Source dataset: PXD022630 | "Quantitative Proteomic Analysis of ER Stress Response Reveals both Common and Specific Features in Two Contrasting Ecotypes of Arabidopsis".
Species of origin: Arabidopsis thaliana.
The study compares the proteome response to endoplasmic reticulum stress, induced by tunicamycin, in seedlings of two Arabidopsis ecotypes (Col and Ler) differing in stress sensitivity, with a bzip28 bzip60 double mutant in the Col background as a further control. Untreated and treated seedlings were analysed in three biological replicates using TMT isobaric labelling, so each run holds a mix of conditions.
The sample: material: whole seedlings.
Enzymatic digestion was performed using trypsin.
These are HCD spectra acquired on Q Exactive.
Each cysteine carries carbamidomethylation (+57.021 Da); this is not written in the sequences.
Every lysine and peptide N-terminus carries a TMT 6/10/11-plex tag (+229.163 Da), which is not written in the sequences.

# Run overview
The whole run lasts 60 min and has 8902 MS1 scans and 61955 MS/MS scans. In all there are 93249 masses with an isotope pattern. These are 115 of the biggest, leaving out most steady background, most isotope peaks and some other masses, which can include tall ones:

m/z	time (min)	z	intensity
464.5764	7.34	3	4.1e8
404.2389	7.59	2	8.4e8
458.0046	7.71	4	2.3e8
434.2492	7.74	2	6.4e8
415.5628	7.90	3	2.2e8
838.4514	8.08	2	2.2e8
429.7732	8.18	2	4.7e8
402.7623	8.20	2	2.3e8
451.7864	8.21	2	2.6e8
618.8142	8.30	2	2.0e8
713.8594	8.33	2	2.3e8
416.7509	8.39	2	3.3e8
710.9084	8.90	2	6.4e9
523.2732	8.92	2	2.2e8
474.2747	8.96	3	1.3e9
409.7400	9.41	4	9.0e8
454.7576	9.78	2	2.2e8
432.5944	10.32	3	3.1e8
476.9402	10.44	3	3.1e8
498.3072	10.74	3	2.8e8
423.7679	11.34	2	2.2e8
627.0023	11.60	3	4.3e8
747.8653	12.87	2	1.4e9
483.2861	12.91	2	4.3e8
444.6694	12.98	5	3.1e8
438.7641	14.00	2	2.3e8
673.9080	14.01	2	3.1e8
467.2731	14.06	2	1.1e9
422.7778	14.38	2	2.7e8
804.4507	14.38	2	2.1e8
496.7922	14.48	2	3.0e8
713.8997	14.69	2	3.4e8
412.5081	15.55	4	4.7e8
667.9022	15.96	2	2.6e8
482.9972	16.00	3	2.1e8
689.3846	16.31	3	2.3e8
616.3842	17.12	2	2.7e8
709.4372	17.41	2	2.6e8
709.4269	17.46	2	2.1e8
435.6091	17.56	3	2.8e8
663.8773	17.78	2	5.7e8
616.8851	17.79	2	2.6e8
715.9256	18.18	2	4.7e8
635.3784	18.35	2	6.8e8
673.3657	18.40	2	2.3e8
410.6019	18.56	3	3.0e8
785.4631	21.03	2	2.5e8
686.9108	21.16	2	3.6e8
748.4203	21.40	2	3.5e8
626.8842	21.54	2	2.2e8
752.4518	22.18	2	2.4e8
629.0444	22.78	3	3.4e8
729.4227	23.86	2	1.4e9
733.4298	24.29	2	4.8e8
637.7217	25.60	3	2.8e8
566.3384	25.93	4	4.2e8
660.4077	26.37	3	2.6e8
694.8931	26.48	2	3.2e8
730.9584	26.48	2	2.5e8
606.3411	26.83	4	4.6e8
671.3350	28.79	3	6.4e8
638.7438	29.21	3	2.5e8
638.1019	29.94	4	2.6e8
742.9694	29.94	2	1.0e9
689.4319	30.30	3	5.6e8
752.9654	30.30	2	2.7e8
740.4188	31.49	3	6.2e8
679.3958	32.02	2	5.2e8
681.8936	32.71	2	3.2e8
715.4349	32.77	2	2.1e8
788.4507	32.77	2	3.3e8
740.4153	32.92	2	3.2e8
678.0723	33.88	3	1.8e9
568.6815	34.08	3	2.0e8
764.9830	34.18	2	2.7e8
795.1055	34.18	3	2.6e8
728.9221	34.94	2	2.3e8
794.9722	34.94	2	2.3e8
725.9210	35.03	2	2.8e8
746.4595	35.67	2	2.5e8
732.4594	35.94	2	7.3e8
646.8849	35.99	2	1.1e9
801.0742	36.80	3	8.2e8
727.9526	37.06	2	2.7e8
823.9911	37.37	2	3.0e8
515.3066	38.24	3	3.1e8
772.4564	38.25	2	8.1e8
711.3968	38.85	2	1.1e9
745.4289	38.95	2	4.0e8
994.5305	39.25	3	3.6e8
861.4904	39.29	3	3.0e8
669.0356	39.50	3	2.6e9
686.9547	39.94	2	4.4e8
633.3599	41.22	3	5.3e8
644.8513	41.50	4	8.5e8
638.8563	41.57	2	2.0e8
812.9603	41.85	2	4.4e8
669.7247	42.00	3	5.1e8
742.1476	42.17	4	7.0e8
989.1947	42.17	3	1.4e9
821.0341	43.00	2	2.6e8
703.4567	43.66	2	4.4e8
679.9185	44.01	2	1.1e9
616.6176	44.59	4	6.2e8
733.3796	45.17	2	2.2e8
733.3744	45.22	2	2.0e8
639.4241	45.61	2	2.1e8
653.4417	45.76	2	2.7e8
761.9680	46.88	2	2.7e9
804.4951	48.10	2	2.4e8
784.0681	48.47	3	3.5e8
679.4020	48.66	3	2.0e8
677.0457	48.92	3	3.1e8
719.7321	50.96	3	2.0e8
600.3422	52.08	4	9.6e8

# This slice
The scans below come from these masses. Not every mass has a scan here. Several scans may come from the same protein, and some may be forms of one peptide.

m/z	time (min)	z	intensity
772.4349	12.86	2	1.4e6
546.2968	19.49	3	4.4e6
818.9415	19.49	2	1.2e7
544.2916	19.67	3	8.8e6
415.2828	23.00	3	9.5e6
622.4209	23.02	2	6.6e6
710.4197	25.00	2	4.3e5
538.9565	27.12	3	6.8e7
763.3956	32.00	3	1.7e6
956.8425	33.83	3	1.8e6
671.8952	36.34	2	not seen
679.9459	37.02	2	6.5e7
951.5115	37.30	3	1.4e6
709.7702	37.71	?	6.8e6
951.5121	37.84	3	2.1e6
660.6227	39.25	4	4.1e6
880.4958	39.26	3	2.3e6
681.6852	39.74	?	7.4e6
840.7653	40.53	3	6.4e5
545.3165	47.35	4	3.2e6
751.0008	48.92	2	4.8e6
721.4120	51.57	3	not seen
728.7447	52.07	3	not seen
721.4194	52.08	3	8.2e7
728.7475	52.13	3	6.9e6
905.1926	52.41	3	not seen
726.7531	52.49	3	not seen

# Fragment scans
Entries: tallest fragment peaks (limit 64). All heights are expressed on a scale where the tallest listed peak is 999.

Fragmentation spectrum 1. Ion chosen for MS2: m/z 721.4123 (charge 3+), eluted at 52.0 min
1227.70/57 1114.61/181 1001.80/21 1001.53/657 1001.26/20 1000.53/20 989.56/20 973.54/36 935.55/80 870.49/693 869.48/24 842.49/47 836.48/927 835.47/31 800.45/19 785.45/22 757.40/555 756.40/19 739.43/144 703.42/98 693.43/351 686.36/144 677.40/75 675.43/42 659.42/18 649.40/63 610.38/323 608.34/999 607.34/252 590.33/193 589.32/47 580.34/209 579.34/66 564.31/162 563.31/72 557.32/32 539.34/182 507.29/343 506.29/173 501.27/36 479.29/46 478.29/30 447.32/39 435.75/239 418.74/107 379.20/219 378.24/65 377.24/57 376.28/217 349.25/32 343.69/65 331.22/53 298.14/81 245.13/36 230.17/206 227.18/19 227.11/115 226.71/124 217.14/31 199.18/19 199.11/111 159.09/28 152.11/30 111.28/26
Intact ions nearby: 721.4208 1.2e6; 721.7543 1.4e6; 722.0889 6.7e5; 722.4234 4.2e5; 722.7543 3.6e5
Peptide matches:
- TPEEALMILVPEAYK [90%]
From: Ferredoxin-dependent glutamate synthase 1, chloroplastic/mitochondrial (GLU1, Q9ZNZ7)
Fragment annotation:
- 376.28: y1
- 539.34: y2
- 610.38: y3
- 739.43: y4
- 836.48: y5
- 418.74: y5++
- 935.55: y6
- 331.22: b1
- 557.32: b3
- 686.36: b4
- 757.40: b5
- 870.49: b6
- 1001.53: b7
- 1114.61: b8
- 1227.70: b9
- 842.49: a6
- 973.54: a7
- 199.11: int. PE-CO
- 199.18: int. IL-CO
- 217.14: int. LM-CO
- 227.11: int. PE
- 227.18: int. IL
- 245.13: int. LM
- 298.14: int. PEA
- 230.17: intact tag

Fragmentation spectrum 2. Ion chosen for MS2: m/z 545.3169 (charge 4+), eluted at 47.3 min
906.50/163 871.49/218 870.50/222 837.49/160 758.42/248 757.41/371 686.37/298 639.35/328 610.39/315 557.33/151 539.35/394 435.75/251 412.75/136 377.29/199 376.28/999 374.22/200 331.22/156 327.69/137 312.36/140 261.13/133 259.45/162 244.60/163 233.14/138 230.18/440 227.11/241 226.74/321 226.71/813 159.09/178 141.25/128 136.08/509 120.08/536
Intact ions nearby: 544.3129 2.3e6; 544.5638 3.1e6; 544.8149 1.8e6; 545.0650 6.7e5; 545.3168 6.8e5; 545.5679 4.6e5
Against scan 1, this peptide measures about 16.02 Da heavier. The peaks in common include scan 1's b1, b3, b4, b5, b6, y1, y2 and y3.
Peptide matches:
- TPEEALM(ox)ILVPEAYK [99%]
From: Ferredoxin-dependent glutamate synthase 1, chloroplastic/mitochondrial (GLU1, Q9ZNZ7)
Fragment annotation:
- 376.28: y1
- 539.35: y2
- 610.39: y3
- 331.22: b1
- 557.33: b3
- 686.37: b4
- 757.41: b5
- 870.50: b6
- 374.22: int. LM(ox)I
- 136.08: imm. Y
- 230.18: intact tag
- 377.29: y1 isotope
- 758.42: b5 isotope
- 871.49: b6 isotope

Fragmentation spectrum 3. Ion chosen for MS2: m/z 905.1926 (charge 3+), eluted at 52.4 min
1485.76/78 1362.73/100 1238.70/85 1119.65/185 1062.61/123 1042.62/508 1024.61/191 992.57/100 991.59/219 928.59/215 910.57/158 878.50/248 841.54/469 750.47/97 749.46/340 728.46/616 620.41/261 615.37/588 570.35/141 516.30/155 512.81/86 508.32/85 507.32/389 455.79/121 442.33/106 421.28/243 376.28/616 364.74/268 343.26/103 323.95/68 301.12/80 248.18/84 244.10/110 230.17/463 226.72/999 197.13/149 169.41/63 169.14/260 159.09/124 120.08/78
Peptide matches:
- ASQVILSNPVLNEGALEELMK [99%]
From: Ferredoxin-dependent glutamate synthase 1, chloroplastic/mitochondrial (GLU1, Q9ZNZ7)
Fragment annotation:
- 376.28: y1
- 507.32: y2
- 620.41: y3
- 749.46: y4
- 878.50: y5
- 991.59: y6
- 1062.61: y7
- 1119.65: y8
- 1362.73: y10
- 516.30: b3
- 615.37: b4
- 728.46: b5
- 841.54: b6
- 1042.62: b8
- 910.57: b7-H2O
- 1024.61: b8-H2O
- 169.14: int. PV-CO
- 197.13: int. PV
- 244.10: int. NE
- 301.12: int. NEG
- 230.17: intact tag
- 508.32: y2 isotope

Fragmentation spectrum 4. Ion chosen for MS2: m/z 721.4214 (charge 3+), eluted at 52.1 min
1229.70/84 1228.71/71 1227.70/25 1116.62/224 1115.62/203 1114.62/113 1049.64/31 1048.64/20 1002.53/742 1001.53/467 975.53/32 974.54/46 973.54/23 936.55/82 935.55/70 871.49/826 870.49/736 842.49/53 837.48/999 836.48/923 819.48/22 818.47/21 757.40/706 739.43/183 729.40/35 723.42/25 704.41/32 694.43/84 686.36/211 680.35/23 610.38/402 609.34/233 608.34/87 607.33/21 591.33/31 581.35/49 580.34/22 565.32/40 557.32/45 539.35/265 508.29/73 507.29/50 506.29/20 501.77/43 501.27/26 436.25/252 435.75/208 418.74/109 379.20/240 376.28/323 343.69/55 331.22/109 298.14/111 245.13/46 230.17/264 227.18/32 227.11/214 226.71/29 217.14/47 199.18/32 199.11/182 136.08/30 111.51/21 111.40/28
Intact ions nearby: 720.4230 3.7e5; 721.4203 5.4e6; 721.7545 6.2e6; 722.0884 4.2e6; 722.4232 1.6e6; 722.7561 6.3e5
Same precursor as scan 1 and at about the same time. Recurring here: that scan's b9, y1, y2, y3, y4, y5, y5++ and y6.
Peptide matches:
- TPEEALMILVPEAYK [99%]
From: Ferredoxin-dependent glutamate synthase 1, chloroplastic/mitochondrial (GLU1, Q9ZNZ7)
Fragment annotation:
- 376.28: y1
- 539.35: y2
- 610.38: y3
- 739.43: y4
- 836.48: y5
- 418.74: y5++
- 935.55: y6
- 1048.64: y7
- 331.22: b1
- 557.32: b3
- 686.36: b4
- 757.40: b5
- 870.49: b6
- 1001.53: b7
- 1114.62: b8
- 1227.70: b9
- 818.47: y5-H2O
- 729.40: a5
- 842.49: a6
- 973.54: a7
- 199.11: int. PE-CO
- 199.18: int. IL-CO
- 217.14: int. LM-CO
- 227.11: int. PE
- 227.18: int. IL
- 245.13: int. LM
- 298.14: int. PEA
- 136.08: imm. Y
- 230.17: intact tag
- 819.48: y5-H2O isotope
- 936.55: y6 isotope

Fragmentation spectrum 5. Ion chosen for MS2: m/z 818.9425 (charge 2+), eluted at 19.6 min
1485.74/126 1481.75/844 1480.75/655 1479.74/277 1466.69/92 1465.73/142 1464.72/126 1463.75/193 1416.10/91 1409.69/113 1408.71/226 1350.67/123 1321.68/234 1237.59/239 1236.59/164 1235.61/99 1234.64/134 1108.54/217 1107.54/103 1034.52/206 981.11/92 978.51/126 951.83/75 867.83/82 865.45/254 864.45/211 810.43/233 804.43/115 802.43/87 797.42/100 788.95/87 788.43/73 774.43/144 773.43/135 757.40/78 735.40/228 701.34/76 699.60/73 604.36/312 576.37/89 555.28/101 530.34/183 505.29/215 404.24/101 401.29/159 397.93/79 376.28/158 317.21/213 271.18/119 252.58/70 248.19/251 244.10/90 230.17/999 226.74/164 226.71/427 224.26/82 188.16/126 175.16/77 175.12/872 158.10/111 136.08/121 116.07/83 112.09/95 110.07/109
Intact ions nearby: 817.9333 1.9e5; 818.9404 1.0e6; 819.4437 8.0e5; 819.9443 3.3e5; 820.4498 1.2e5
Peptide matches:
- SSTVMENEEILR [99%]
From: Ferredoxin-dependent glutamate synthase 1, chloroplastic/mitochondrial (GLU1, Q9ZNZ7)
Fragment annotation:
- 175.12: y1
- 401.29: y3
- 530.34: y4
- 773.43: y6
- 317.21: b1
- 404.24: b2
- 505.29: b3
- 604.36: b4
- 735.40: b5
- 864.45: b6
- 1107.54: b8
- 1236.59: b9
- 158.10: y1-NH3
- 271.18: y2-NH3
- 576.37: a4
- 810.43: prec-NH3++
- 112.09: imm. R-NH3
- 230.17: intact tag
- 1237.59: b9 isotope

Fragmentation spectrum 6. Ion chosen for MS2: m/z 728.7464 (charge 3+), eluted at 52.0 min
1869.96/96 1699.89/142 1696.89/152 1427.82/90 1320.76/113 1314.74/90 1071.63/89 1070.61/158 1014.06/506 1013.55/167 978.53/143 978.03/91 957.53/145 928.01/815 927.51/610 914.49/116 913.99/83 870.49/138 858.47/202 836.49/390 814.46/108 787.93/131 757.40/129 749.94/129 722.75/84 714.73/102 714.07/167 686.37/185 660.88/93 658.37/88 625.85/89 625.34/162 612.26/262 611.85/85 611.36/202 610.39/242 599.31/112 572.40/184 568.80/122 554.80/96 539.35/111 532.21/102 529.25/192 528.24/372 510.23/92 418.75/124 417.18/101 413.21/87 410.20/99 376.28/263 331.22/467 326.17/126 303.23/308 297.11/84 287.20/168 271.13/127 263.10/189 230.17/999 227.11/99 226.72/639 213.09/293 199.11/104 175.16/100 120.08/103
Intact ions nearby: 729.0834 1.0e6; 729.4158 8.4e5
Compared with scan 4, the neutral mass is about 21.97 Da heavier. Recurring here: that scan's b1, b4, b5, b6, y1, y2 and y3. Moved by the same mass: scan 4's y5 to 858.47, y6 to 957.53, y7 to 1070.61.
Peptide matches:
- TPEEALMILVPEAYK + a sodium ion in place of a proton (+21.982 Da) (site open) [90%]
From: Ferredoxin-dependent glutamate synthase 1, chloroplastic/mitochondrial (GLU1, Q9ZNZ7)
Fragment annotation:
- 376.28: y1
- 539.35: y2
- 610.39: y3
- 858.47: y5
- 957.53: y6
- 1070.61: y7
- 1314.74: y9
- 1427.82: y10
- 749.94: y11++
- 814.46: y12++
- 927.51: y14++
- 331.22: b1
- 686.37: b4
- 757.40: b5
- 870.49: b6
- 303.23: a1
- 658.37: a4
- 722.75: prec-H2O+++
- 230.17: intact tag
- 928.01: y14++ isotope
- 1071.63: y7 isotope

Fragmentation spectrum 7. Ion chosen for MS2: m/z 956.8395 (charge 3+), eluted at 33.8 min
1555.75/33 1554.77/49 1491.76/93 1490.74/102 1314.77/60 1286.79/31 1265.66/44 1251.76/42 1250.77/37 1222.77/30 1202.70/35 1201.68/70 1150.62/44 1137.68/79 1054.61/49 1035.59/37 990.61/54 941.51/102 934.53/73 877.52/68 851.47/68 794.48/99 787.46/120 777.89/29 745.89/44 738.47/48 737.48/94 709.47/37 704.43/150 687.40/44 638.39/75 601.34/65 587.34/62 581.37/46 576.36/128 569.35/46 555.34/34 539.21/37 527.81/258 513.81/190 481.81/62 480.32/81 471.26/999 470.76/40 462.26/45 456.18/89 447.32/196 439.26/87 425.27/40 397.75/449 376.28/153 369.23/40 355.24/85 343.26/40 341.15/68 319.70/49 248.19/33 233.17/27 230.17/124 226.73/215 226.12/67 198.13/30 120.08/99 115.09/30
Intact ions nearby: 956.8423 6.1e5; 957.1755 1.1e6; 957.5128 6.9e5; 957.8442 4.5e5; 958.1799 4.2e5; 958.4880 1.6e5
Peptide matches:
- LHTGVGM(ox)IFLPQDDTFM(ox)QEAK [99%]
From: Ferredoxin-dependent glutamate synthase 1, chloroplastic/mitochondrial (GLU1, Q9ZNZ7)
Fragment annotation:
- 376.28: y1
- 447.32: y2
- 576.36: y3
- 704.43: y4
- 851.47: y5
- 1554.77: y11
- 777.89: y11++
- 343.26: b1
- 480.32: b2
- 581.37: b3
- 638.39: b4
- 319.70: b4++
- 369.23: b5++
- 794.48: b6
- 397.75: b6++
- 941.51: b7
- 471.26: b7++
- 1054.61: b8
- 527.81: b8++
- 1201.68: b9
- 601.34: b9++
- 1314.77: b10
- 687.40: y4-NH3
- 787.46: y5-CH4SO
- 934.53: y6-CH4SO
- 1035.59: y7-CH4SO
- 1150.62: y8-CH4SO
- 1490.74: y11-CH4SO
- 745.89: y11-CH4SO++
- 877.52: b7-CH4SO
- 462.26: b7-H2O++
- 990.61: b8-CH4SO
- 1137.68: b9-CH4SO
- 1250.77: b10-CH4SO
- 198.13: int. PQ-CO
- 226.12: int. PQ
- 341.15: int. PQD
- 456.18: int. PQDD
- 120.08: imm. F
- 230.17: intact tag
- 1251.76: b10-CH4SO isotope
- 1491.76: y11-CH4SO isotope
- 1555.75: y11 isotope

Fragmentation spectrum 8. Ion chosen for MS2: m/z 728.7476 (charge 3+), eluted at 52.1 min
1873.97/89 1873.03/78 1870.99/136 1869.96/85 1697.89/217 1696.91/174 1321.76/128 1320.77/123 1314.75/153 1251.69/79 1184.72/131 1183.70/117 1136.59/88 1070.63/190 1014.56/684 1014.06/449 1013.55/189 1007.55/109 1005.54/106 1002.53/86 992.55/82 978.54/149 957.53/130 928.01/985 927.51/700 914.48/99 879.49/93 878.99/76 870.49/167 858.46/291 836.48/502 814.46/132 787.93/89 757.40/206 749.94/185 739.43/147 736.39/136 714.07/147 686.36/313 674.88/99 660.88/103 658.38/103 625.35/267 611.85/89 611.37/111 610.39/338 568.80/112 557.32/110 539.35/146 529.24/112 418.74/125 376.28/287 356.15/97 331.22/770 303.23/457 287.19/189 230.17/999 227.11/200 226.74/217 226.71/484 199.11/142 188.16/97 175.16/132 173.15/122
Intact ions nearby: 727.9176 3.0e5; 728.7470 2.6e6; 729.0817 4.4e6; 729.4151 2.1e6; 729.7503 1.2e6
Same neutral mass and time as scan 6, whose y3, y5, y6, y7, y9, y11++, y12++ and y14++ recur. So it is probably the same peptide, although on its own this scan gives no match.
Peptide matches: no confident match

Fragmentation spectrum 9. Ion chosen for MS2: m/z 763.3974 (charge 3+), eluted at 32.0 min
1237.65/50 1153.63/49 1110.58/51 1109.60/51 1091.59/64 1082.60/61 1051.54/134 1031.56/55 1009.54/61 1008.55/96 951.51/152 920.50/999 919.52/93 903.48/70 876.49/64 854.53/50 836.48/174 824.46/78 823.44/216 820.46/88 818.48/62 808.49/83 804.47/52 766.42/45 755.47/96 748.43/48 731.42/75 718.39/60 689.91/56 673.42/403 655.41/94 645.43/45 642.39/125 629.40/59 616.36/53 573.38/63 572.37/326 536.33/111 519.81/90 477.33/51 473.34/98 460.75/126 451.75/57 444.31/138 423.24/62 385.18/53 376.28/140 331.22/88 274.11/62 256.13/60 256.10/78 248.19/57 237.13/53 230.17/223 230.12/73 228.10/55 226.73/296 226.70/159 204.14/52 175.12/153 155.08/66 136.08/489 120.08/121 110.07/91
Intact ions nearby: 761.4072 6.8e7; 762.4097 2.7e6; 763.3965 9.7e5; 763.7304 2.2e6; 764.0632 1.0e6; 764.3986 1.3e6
Peptide matches:
- TLQTYN(deam)GTQMPGTELTFR [99%]
From: Polyadenylate-binding protein RBP47B' (RBP47B', Q8VXZ9)
Fragment annotation:
- 175.12: y1
- 423.24: y3
- 536.33: y4
- 766.42: y6
- 823.44: y7
- 920.50: y8
- 460.75: y8++
- 1051.54: y9
- 331.22: b1
- 444.31: b2
- 572.37: b3
- 673.42: b4
- 836.48: b5
- 951.51: b6
- 1008.55: b7
- 1109.60: b8
- 1237.65: b9
- 903.48: y8-NH3
- 451.75: y8-H2O++
- 655.41: b4-H2O
- 818.48: b5-H2O
- 1091.59: b8-H2O
- 645.43: a4
- 808.49: a5
- 155.08: int. PG
- 230.12: int. QT
- 256.10: int. N(deam)GT-H2O
- 256.13: int. PGT
- 274.11: int. N(deam)GT
- 385.18: int. PGTE
- 120.08: imm. F
- 136.08: imm. Y
- 230.17: intact tag
- 573.38: b3 isotope
- 824.46: y7 isotope
- 1009.54: b7 isotope

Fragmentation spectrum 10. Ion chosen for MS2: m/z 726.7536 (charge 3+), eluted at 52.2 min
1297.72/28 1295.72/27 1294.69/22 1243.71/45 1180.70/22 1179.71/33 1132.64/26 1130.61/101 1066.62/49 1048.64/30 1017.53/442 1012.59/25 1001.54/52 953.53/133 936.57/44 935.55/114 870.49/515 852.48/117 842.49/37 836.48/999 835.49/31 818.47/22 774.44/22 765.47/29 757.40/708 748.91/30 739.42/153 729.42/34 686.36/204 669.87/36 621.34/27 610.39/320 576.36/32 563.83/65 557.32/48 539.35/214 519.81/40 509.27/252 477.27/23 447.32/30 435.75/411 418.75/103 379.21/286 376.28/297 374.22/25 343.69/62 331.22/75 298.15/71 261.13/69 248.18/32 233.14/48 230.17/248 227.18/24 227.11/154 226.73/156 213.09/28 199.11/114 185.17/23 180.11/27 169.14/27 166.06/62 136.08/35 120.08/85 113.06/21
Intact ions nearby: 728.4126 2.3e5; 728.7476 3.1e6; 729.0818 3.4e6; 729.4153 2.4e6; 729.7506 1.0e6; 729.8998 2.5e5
The same neutral mass as scan 2, in a different charge state, but 5 min later. Shared peaks include that scan's b1, b3, b4, b5, b6, y1, y2 and y3.
Peptide matches:
- TPEEALM(ox)ILVPEAYK [99%]
From: Ferredoxin-dependent glutamate synthase 1, chloroplastic/mitochondrial (GLU1, Q9ZNZ7)
Fragment annotation:
- 376.28: y1
- 539.35: y2
- 610.39: y3
- 836.48: y5
- 418.75: y5++
- 935.55: y6
- 1048.64: y7
- 331.22: b1
- 557.32: b3
- 686.36: b4
- 757.40: b5
- 870.49: b6
- 1017.53: b7
- 1130.61: b8
- 1243.71: b9
- 818.47: y5-H2O
- 852.48: b6-H2O
- 953.53: b7-CH4SO
- 1066.62: b8-CH4SO
- 1179.71: b9-CH4SO
- 729.42: a5
- 842.49: a6
- 199.11: int. PE-CO
- 227.11: int. PE
- 227.18: int. IL
- 233.14: int. LM(ox)-CO
- 261.13: int. LM(ox)
- 298.15: int. PEA
- 374.22: int. LM(ox)I
- 136.08: imm. Y
- 230.17: intact tag
- 936.57: y6 isotope
- 1180.70: b9-CH4SO isotope

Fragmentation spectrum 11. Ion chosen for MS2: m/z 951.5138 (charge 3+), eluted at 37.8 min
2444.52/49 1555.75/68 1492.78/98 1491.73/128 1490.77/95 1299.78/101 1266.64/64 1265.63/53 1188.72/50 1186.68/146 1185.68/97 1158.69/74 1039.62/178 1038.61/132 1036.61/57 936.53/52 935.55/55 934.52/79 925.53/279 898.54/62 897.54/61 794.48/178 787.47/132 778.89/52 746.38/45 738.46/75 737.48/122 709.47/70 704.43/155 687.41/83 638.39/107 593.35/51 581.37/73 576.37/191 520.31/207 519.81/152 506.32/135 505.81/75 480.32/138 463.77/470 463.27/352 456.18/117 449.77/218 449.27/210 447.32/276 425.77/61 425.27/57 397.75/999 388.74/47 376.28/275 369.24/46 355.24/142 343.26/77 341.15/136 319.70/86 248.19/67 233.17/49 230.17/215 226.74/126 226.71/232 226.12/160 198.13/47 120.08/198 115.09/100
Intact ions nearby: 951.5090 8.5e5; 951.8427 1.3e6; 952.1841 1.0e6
Relative to scan 7, this peptide measures about 15.98 Da lighter. Shared peaks include scan 7's b4++, b5++, b6, b6++, y1, y2, y3 and y4. Moved by the same mass, divided by the ion's charge: scan 7's b7 to 925.53, b7++ to 463.27, b8 to 1038.61, b8++ to 519.81, b9 to 1185.68.
Peptide matches:
- LHTGVGMIFLPQDDTFM(ox)QEAK [99%]
From: Ferredoxin-dependent glutamate synthase 1, chloroplastic/mitochondrial (GLU1, Q9ZNZ7)
Fragment annotation:
- 376.28: y1
- 447.32: y2
- 576.37: y3
- 704.43: y4
- 343.26: b1
- 480.32: b2
- 581.37: b3
- 638.39: b4
- 319.70: b4++
- 369.24: b5++
- 794.48: b6
- 397.75: b6++
- 925.53: b7
- 463.27: b7++
- 1038.61: b8
- 519.81: b8++
- 1185.68: b9
- 593.35: b9++
- 687.41: y4-NH3
- 787.47: y5-CH4SO
- 1265.63: y9-CH4SO
- 1490.77: y11-CH4SO
- 388.74: b6-H2O++
- 897.54: a7
- 198.13: int. PQ-CO
- 226.12: int. PQ
- 341.15: int. PQD
- 456.18: int. PQDD
- 120.08: imm. F
- 230.17: intact tag
- 898.54: a7 isotope
- 1266.64: y9-CH4SO isotope

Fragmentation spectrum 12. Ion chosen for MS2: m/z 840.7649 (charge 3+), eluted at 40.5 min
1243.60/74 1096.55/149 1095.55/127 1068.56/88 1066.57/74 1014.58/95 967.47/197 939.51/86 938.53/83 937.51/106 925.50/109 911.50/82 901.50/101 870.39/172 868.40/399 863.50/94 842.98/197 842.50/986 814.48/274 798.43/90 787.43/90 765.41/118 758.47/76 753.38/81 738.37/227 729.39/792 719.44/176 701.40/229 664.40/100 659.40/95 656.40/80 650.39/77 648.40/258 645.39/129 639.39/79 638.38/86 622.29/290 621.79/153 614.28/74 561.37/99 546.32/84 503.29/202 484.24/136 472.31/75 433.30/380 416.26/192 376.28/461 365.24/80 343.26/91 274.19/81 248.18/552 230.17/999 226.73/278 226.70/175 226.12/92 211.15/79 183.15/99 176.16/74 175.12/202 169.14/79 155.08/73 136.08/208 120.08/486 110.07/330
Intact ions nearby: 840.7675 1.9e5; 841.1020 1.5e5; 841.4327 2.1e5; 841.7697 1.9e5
Peptide matches:
- GYSSEDVQM(ox)VIESMASQGK [99%]
From: Ferredoxin-dependent glutamate synthase 1, chloroplastic/mitochondrial (GLU1, Q9ZNZ7)
Fragment annotation:
- 376.28: y1
- 433.30: y2
- 561.37: y3
- 648.40: y4
- 719.44: y5
- 937.51: y7
- 1066.57: y8
- 753.38: b5
- 868.40: b6
- 967.47: b7
- 1095.55: b8
- 136.08: imm. Y
- 230.17: intact tag
- 1096.55: b8 isotope

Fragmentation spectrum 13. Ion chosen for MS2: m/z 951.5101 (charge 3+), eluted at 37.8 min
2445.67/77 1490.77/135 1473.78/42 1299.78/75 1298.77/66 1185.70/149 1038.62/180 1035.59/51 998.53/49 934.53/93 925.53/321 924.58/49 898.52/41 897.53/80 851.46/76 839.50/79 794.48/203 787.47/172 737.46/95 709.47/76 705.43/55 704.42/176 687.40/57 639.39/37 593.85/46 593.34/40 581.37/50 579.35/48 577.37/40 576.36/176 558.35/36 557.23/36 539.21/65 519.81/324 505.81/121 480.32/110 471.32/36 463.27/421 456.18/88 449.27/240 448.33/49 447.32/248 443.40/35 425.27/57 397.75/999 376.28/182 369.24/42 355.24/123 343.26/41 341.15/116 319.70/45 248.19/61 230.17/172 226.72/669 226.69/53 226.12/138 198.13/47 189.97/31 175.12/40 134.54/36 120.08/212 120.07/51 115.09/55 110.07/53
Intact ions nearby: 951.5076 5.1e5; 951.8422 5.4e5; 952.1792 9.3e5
The same precursor as scan 11 and at about the same time. Recurring here: scan 11's b8, b8++, b9, b9++, y1, y2, y3 and y4.
Peptide matches:
- LHTGVGMIFLPQDDTFM(ox)QEAK [99%]
From: Ferredoxin-dependent glutamate synthase 1, chloroplastic/mitochondrial (GLU1, Q9ZNZ7)
Fragment annotation:
- 376.28: y1
- 447.32: y2
- 576.36: y3
- 704.42: y4
- 851.46: y5
- 998.53: y6
- 343.26: b1
- 480.32: b2
- 581.37: b3
- 319.70: b4++
- 737.46: b5
- 369.24: b5++
- 794.48: b6
- 397.75: b6++
- 925.53: b7
- 463.27: b7++
- 1038.62: b8
- 519.81: b8++
- 1185.70: b9
- 593.34: b9++
- 1298.77: b10
- 558.35: y3-H2O
- 687.40: y4-NH3
- 787.47: y5-CH4SO
- 934.53: y6-CH4SO
- 1035.59: y7-CH4SO
- 1490.77: y11-CH4SO
- 709.47: a5
- 897.53: a7
- 198.13: int. PQ-CO
- 226.12: int. PQ
- 341.15: int. PQD
- 456.18: int. PQDD
- 557.23: int. PQDDT
- 110.07: imm. H
- 120.08: imm. F
- 230.17: intact tag
- 577.37: y3 isotope
- 593.85: b9++ isotope
- 705.43: y4 isotope
- 898.52: a7 isotope
- 1299.78: b10 isotope

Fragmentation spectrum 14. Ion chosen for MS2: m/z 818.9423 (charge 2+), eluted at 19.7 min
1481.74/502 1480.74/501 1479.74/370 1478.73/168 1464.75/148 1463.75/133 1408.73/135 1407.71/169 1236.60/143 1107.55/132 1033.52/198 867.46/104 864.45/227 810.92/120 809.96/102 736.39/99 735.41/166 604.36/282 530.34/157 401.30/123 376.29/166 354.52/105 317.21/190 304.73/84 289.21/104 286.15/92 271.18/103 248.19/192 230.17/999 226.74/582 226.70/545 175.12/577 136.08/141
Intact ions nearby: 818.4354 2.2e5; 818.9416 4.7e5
Same precursor as scan 5 and at about the same time. Shared peaks include that scan's b4, b5, b6, b8, b9, y1, y3 and y4.
Peptide matches:
- SSTVMENEEILR [99%]
From: Ferredoxin-dependent glutamate synthase 1, chloroplastic/mitochondrial (GLU1, Q9ZNZ7)
Fragment annotation:
- 175.12: y1
- 401.30: y3
- 530.34: y4
- 1033.52: y8
- 317.21: b1
- 604.36: b4
- 735.41: b5
- 864.45: b6
- 1107.55: b8
- 1236.60: b9
- 271.18: y2-NH3
- 289.21: a1
- 230.17: intact tag

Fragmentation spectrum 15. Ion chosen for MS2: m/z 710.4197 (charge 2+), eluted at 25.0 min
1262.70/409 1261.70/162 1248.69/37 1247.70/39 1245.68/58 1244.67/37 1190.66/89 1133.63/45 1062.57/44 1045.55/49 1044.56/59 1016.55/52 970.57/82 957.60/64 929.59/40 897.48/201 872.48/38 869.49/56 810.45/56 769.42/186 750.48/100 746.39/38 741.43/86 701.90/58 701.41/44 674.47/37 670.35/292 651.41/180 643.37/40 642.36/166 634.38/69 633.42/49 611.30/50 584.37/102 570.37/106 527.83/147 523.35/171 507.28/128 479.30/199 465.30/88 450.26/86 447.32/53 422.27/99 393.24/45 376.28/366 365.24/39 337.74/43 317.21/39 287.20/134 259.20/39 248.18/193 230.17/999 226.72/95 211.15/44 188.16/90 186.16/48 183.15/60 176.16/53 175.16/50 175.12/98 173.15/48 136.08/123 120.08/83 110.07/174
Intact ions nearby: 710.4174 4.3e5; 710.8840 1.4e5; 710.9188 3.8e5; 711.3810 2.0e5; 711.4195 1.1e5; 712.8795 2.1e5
Peptide matches:
- GYGYVQFK [99%]
From: Polyadenylate-binding protein RBP47B' (RBP47B', Q8VXZ9)
Fragment annotation:
- 376.28: y1
- 523.35: y2
- 651.41: y3
- 750.48: y4
- 970.57: y6
- 1133.63: y7
- 287.20: b1
- 450.26: b2
- 507.28: b3
- 670.35: b4
- 769.42: b5
- 897.48: b6
- 1044.56: b7
- 634.38: y3-NH3
- 259.20: a1
- 422.27: a2
- 642.36: a4
- 741.43: a5
- 869.49: a6
- 1016.55: a7
- 701.41: prec-H2O++
- 701.90: prec-NH3++
- 120.08: imm. F
- 136.08: imm. Y
- 230.17: intact tag
- 643.37: a4 isotope
- 1045.55: b7 isotope

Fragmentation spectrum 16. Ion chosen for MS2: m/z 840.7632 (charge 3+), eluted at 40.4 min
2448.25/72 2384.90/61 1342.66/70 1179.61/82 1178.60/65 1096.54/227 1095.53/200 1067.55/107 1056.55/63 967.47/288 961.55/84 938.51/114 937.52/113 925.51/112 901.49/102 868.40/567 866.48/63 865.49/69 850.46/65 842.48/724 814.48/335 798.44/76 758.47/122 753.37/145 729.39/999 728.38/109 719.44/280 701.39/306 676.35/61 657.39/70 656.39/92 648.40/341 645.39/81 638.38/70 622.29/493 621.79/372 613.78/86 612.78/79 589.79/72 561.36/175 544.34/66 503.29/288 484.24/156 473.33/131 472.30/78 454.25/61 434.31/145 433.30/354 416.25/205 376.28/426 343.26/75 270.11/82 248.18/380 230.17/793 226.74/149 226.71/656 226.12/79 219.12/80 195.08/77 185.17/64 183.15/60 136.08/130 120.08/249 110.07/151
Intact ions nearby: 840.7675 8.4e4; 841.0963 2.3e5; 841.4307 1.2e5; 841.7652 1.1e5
The same precursor as scan 12 and at about the same time. Recurring here: scan 12's b7, b8, y1, y2, y3, y4, y5 and y7.
Peptide matches:
- GYSSEDVQM(ox)VIESMASQGK [98%]
From: Ferredoxin-dependent glutamate synthase 1, chloroplastic/mitochondrial (GLU1, Q9ZNZ7)
Fragment annotation:
- 376.28: y1
- 433.30: y2
- 561.36: y3
- 648.40: y4
- 719.44: y5
- 850.46: y6
- 937.52: y7
- 753.37: b5
- 868.40: b6
- 967.47: b7
- 1095.53: b8
- 544.34: y3-NH3
- 136.08: imm. Y
- 230.17: intact tag
- 434.31: y2 isotope
- 938.51: y7 isotope
- 1096.54: b8 isotope

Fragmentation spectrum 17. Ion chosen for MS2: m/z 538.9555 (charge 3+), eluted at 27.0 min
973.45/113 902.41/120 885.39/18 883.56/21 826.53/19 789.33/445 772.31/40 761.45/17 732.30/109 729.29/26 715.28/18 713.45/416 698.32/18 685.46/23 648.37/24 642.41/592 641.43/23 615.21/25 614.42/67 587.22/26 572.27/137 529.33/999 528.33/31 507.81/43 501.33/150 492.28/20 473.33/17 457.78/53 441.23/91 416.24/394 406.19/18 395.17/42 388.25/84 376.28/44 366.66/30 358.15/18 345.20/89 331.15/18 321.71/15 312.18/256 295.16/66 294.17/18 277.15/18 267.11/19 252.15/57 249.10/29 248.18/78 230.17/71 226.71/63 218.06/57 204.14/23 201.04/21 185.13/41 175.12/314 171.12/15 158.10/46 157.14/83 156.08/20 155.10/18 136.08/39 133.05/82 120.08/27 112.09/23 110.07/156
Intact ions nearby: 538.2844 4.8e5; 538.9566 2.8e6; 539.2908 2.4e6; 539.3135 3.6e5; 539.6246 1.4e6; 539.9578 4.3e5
Peptide matches:
- DALIALGCMEHR [99%]
From: Ferredoxin-dependent glutamate synthase 1, chloroplastic/mitochondrial (GLU1, Q9ZNZ7) (or a close relative)
Fragment annotation:
- 175.12: y1
- 312.18: y2
- 441.23: y3
- 572.27: y4
- 732.30: y5
- 366.66: y5++
- 789.33: y6
- 395.17: y6++
- 902.41: y7
- 973.45: y8
- 345.20: b1
- 416.24: b2
- 529.33: b3
- 642.41: b4
- 713.45: b5
- 883.56: b7
- 158.10: y1-NH3
- 294.17: y2-H2O
- 295.16: y2-NH3
- 715.28: y5-NH3
- 358.15: y5-NH3++
- 772.31: y6-NH3
- 388.25: a2
- 501.33: a3
- 614.42: a4
- 685.46: a5
- 157.14: int. AL-CO
- 171.12: int. LG
- 185.13: int. AL
- 218.06: int. GC
- 249.10: int. EH-H2O
- 267.11: int. EH
- 331.15: int. LGC
- 110.07: imm. H
- 112.09: imm. R-NH3
- 133.05: imm. C(cam)
- 230.17: intact tag

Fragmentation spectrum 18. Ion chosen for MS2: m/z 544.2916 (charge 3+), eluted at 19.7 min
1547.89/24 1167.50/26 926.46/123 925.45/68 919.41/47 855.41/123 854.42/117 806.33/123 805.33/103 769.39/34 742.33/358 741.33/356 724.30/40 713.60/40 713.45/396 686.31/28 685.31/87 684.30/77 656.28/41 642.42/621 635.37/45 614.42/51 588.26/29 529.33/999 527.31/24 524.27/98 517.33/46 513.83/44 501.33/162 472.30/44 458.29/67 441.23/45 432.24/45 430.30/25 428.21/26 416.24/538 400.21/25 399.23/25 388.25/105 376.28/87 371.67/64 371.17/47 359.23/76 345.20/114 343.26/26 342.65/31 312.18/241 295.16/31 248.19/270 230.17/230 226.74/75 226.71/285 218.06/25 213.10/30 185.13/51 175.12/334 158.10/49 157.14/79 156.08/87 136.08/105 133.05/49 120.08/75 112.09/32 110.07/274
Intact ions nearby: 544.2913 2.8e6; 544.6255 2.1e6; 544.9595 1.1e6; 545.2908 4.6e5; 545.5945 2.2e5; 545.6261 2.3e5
Relative to scan 17, the neutral mass is about 16.01 Da heavier. Recurring here: that scan's b1, b2, b3, b4, b5, y1, y2 and y3. Moved by the same mass: that scan's y6 to 805.33.
Peptide matches:
- DALIALGCM(ox)EHR [99%]
From: Ferredoxin-dependent glutamate synthase 1, chloroplastic/mitochondrial (GLU1, Q9ZNZ7) (or a close relative)
Fragment annotation:
- 175.12: y1
- 312.18: y2
- 441.23: y3
- 805.33: y6
- 345.20: b1
- 416.24: b2
- 529.33: b3
- 642.42: b4
- 713.45: b5
- 158.10: y1-NH3
- 295.16: y2-NH3
- 524.27: y4-CH4SO
- 684.30: y5-CH4SO
- 741.33: y6-CH4SO
- 854.42: y7-CH4SO
- 925.45: y8-CH4SO
- 388.25: a2
- 501.33: a3
- 614.42: a4
- 157.14: int. AL-CO
- 185.13: int. AL
- 218.06: int. GC
- 110.07: imm. H
- 112.09: imm. R-NH3
- 133.05: imm. C(cam)
- 230.17: intact tag
- 855.41: y7-CH4SO isotope

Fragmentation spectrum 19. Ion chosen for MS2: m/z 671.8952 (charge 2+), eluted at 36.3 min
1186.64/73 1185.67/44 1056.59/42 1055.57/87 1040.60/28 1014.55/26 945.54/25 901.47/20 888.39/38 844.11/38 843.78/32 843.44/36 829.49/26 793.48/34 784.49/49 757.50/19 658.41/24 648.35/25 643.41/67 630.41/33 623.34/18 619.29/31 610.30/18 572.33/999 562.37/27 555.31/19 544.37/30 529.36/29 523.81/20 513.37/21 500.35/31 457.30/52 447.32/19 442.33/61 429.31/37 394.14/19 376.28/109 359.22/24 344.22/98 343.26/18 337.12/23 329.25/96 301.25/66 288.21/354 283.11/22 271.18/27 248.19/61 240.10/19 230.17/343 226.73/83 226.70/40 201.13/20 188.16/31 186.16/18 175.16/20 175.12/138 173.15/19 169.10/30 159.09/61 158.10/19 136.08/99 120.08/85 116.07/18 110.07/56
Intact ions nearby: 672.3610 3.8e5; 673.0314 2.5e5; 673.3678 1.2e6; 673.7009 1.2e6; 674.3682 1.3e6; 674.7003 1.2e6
Peptide matches:
- VLSTYFDIR [99%]
From: Ferredoxin-dependent glutamate synthase 1, chloroplastic/mitochondrial (GLU1, Q9ZNZ7)
Fragment annotation:
- 175.12: y1
- 288.21: y2
- 901.47: y7
- 1014.55: y8
- 329.25: b1
- 442.33: b2
- 529.36: b3
- 630.41: b4
- 793.48: b5
- 1055.57: b7
- 158.10: y1-NH3
- 271.18: y2-NH3
- 301.25: a1
- 120.08: imm. F
- 136.08: imm. Y
- 230.17: intact tag
- 1056.59: b7 isotope

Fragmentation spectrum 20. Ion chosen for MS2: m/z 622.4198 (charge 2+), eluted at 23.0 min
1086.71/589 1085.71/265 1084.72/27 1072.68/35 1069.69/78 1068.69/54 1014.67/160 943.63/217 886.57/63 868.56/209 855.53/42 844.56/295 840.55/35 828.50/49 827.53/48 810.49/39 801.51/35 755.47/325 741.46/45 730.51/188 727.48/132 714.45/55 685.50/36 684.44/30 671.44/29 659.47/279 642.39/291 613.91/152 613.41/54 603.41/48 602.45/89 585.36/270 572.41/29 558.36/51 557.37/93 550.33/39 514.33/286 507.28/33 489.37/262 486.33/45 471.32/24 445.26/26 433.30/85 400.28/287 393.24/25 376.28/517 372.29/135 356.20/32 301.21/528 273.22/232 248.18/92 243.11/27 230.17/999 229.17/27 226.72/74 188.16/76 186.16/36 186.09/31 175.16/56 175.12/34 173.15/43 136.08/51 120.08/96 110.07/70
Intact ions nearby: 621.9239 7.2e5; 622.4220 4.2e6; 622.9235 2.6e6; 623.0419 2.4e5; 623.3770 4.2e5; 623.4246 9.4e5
Peptide matches:
- AVNAGLLK [99%]
From: Ferredoxin-dependent glutamate synthase 1, chloroplastic/mitochondrial (GLU1, Q9ZNZ7)
Fragment annotation:
- 376.28: y1
- 489.37: y2
- 602.45: y3
- 659.47: y4
- 730.51: y5
- 844.56: y6
- 943.63: y7
- 301.21: b1
- 400.28: b2
- 514.33: b3
- 585.36: b4
- 642.39: b5
- 755.47: b6
- 868.56: b7
- 827.53: y6-NH3
- 273.22: a1
- 372.29: a2
- 486.33: a3
- 557.37: a4
- 727.48: a6
- 840.55: a7
- 613.41: prec-H2O++
- 613.91: prec-NH3++
- 186.09: int. NA
- 243.11: int. NAG
- 356.20: int. NAGL
- 230.17: intact tag

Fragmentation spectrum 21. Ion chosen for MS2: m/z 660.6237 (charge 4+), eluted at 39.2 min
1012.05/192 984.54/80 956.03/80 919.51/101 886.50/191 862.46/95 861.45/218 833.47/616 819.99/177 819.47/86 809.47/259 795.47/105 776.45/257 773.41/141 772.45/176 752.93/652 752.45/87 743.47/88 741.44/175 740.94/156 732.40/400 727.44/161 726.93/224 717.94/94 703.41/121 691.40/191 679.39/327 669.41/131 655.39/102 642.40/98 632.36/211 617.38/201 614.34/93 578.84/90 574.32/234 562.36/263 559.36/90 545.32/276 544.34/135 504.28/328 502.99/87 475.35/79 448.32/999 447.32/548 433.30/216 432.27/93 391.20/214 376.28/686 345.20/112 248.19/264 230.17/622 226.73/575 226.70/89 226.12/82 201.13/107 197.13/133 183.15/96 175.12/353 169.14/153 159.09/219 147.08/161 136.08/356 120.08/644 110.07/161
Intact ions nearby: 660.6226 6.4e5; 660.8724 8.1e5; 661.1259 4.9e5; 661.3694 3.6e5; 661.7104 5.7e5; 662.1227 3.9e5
Peptide matches:
- DLSSPSALRPQVANLEDILSER [99%]
From: Ferredoxin-dependent glutamate synthase 1, chloroplastic/mitochondrial (GLU1, Q9ZNZ7)
Fragment annotation:
- 175.12: y1
- 391.20: y3
- 504.28: y4
- 617.38: y5
- 732.40: y6
- 861.45: y7
- 956.03: y17++
- 345.20: b1
- 545.32: b3
- 632.36: b4
- 578.84: b9++
- 691.40: b11++
- 740.94: b12++
- 776.45: b13++
- 833.47: b14++
- 1012.05: b17++
- 614.34: b4-H2O
- 230.17: intact tag
- 741.44: b12++ isotope
- 862.46: y7 isotope

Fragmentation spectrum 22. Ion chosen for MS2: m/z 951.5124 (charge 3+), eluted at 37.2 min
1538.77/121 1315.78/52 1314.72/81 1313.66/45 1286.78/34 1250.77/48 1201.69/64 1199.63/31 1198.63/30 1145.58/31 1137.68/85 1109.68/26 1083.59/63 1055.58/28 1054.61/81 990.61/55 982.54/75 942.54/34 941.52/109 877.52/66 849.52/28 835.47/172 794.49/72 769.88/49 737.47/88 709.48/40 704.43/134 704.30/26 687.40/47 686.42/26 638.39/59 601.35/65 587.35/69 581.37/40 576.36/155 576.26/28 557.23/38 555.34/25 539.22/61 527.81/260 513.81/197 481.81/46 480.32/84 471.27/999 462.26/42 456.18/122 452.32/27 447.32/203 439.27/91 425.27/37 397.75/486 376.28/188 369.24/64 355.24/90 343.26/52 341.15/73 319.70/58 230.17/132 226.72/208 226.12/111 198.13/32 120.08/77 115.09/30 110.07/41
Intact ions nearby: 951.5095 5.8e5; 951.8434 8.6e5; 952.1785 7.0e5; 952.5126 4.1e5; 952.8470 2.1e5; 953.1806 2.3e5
Same precursor as scan 11. A modification may sit on another residue here, which would move the fragments between the two sites. The peaks in common include that scan's b4++, b5++, b6, b6++, y1, y2, y3 and y4.
Peptide matches:
- LHTGVGM(ox)IFLPQDDTFMQEAK [99%]
From: Ferredoxin-dependent glutamate synthase 1, chloroplastic/mitochondrial (GLU1, Q9ZNZ7)
Fragment annotation:
- 376.28: y1
- 447.32: y2
- 576.36: y3
- 704.43: y4
- 835.47: y5
- 982.54: y6
- 1083.59: y7
- 1198.63: y8
- 1313.66: y9
- 1538.77: y11
- 769.88: y11++
- 343.26: b1
- 480.32: b2
- 581.37: b3
- 638.39: b4
- 319.70: b4++
- 737.47: b5
- 369.24: b5++
- 794.49: b6
- 397.75: b6++
- 941.52: b7
- 471.27: b7++
- 1054.61: b8
- 527.81: b8++
- 1201.69: b9
- 601.35: b9++
- 686.42: y4-H2O
- 687.40: y4-NH3
- 877.52: b7-CH4SO
- 462.26: b7-H2O++
- 990.61: b8-CH4SO
- 1137.68: b9-CH4SO
- 1250.77: b10-CH4SO
- 452.32: a2
- 709.48: a5
- 198.13: int. PQ-CO
- 226.12: int. PQ
- 341.15: int. PQD
- 456.18: int. PQDD
- 557.23: int. PQDDT
- 704.30: int. PQDDTF
- 110.07: imm. H
- 120.08: imm. F
- 230.17: intact tag
- 1199.63: y8 isotope

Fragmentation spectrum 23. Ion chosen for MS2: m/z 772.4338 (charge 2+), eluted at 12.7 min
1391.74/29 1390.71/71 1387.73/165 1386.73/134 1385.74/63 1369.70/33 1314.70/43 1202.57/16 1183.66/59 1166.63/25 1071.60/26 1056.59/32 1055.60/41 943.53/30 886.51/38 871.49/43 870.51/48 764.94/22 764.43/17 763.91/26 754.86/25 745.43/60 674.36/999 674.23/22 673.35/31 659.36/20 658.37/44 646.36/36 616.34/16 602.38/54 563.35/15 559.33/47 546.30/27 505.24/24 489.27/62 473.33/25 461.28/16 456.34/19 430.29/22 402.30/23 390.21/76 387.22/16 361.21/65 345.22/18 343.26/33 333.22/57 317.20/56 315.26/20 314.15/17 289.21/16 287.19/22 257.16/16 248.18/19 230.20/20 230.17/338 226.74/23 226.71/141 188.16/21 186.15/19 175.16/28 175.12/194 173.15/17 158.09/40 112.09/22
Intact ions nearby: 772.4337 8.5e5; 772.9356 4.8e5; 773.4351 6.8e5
Peptide matches:
- MQGQVIGQQAVR [90%]
From: Polyadenylate-binding protein RBP47B' (RBP47B', Q8VXZ9)
Fragment annotation:
- 175.12: y1
- 345.22: y3
- 658.37: y6
- 870.51: y8
- 1055.60: y10
- 1183.66: y11
- 361.21: b1
- 489.27: b2
- 546.30: b3
- 674.36: b4
- 886.51: b6
- 943.53: b7
- 1071.60: b8
- 158.09: y1-NH3
- 257.16: y2-NH3
- 1166.63: y11-NH3
- 333.22: a1
- 461.28: a2
- 646.36: a4
- 763.91: prec-NH3++
- 314.15: int. QGQ
- 112.09: imm. R-NH3
- 230.17: intact tag
- 659.36: y6 isotope
- 764.43: prec-NH3++ isotope
- 764.94: prec-NH3++ 2nd isotope
- 1056.59: y10 isotope

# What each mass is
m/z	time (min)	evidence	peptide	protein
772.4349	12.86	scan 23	MQGQVIGQQAVR	RBP47B'
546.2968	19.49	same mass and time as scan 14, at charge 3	SSTVMENEEILR	GLU1
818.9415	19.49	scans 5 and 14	SSTVMENEEILR	GLU1
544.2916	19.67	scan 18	DALIALGCM(ox)EHR	GLU1 (or a close relative)
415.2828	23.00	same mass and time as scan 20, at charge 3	AVNAGLLK	GLU1
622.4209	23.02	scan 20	AVNAGLLK	GLU1
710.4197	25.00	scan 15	GYGYVQFK	RBP47B'
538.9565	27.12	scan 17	DALIALGCMEHR	GLU1 (or a close relative)
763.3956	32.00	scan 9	TLQTYN(deam)GTQMPGTELTFR	RBP47B'
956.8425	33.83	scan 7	LHTGVGM(ox)IFLPQDDTFM(ox)QEAK	GLU1
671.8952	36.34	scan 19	VLSTYFDIR	GLU1
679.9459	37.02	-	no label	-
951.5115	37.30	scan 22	LHTGVGM(ox)IFLPQDDTFMQEAK	GLU1
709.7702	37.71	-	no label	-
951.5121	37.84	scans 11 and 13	LHTGVGMIFLPQDDTFM(ox)QEAK	GLU1
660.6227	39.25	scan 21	DLSSPSALRPQVANLEDILSER	GLU1
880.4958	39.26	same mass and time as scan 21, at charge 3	DLSSPSALRPQVANLEDILSER	GLU1
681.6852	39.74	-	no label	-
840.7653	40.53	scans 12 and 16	GYSSEDVQM(ox)VIESMASQGK	GLU1
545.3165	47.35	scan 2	TPEEALM(ox)ILVPEAYK	GLU1
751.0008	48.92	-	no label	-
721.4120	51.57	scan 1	TPEEALMILVPEAYK	GLU1
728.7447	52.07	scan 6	TPEEALMILVPEAYK with a sodium ion in place of a proton (+21.982 Da) (unlocalised)	GLU1
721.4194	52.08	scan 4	TPEEALMILVPEAYK	GLU1
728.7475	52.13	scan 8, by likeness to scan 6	TPEEALMILVPEAYK and a sodium ion in place of a proton (+21.982 Da), position not fixed by the fragments	GLU1
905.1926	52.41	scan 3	ASQVILSNPVLNEGALEELMK	GLU1
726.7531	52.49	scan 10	TPEEALM(ox)ILVPEAYK	GLU1

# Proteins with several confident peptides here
- Scans 1, 2, 3, 4, 5, 6, 7, 10, 11, 12, 13, 14, 16, 17, 18, 19, 20, 21 and 22: 9 peptides of Ferredoxin-dependent glutamate synthase 1, chloroplastic/mitochondrial (GLU1, Q9ZNZ7). These scans cover residues 82-103, 125-136, 175-195, 396-410, 543-554, 560-578, 645-665, 673-681 and 816-823 of its 1622 residues. 1 of the peptides could also come from a close relative.
- Scans 9, 15 and 23: 3 peptides of Polyadenylate-binding protein RBP47B' (RBP47B', Q8VXZ9). These scans cover residues 81-98, 273-280 and 292-303 of its 425 residues.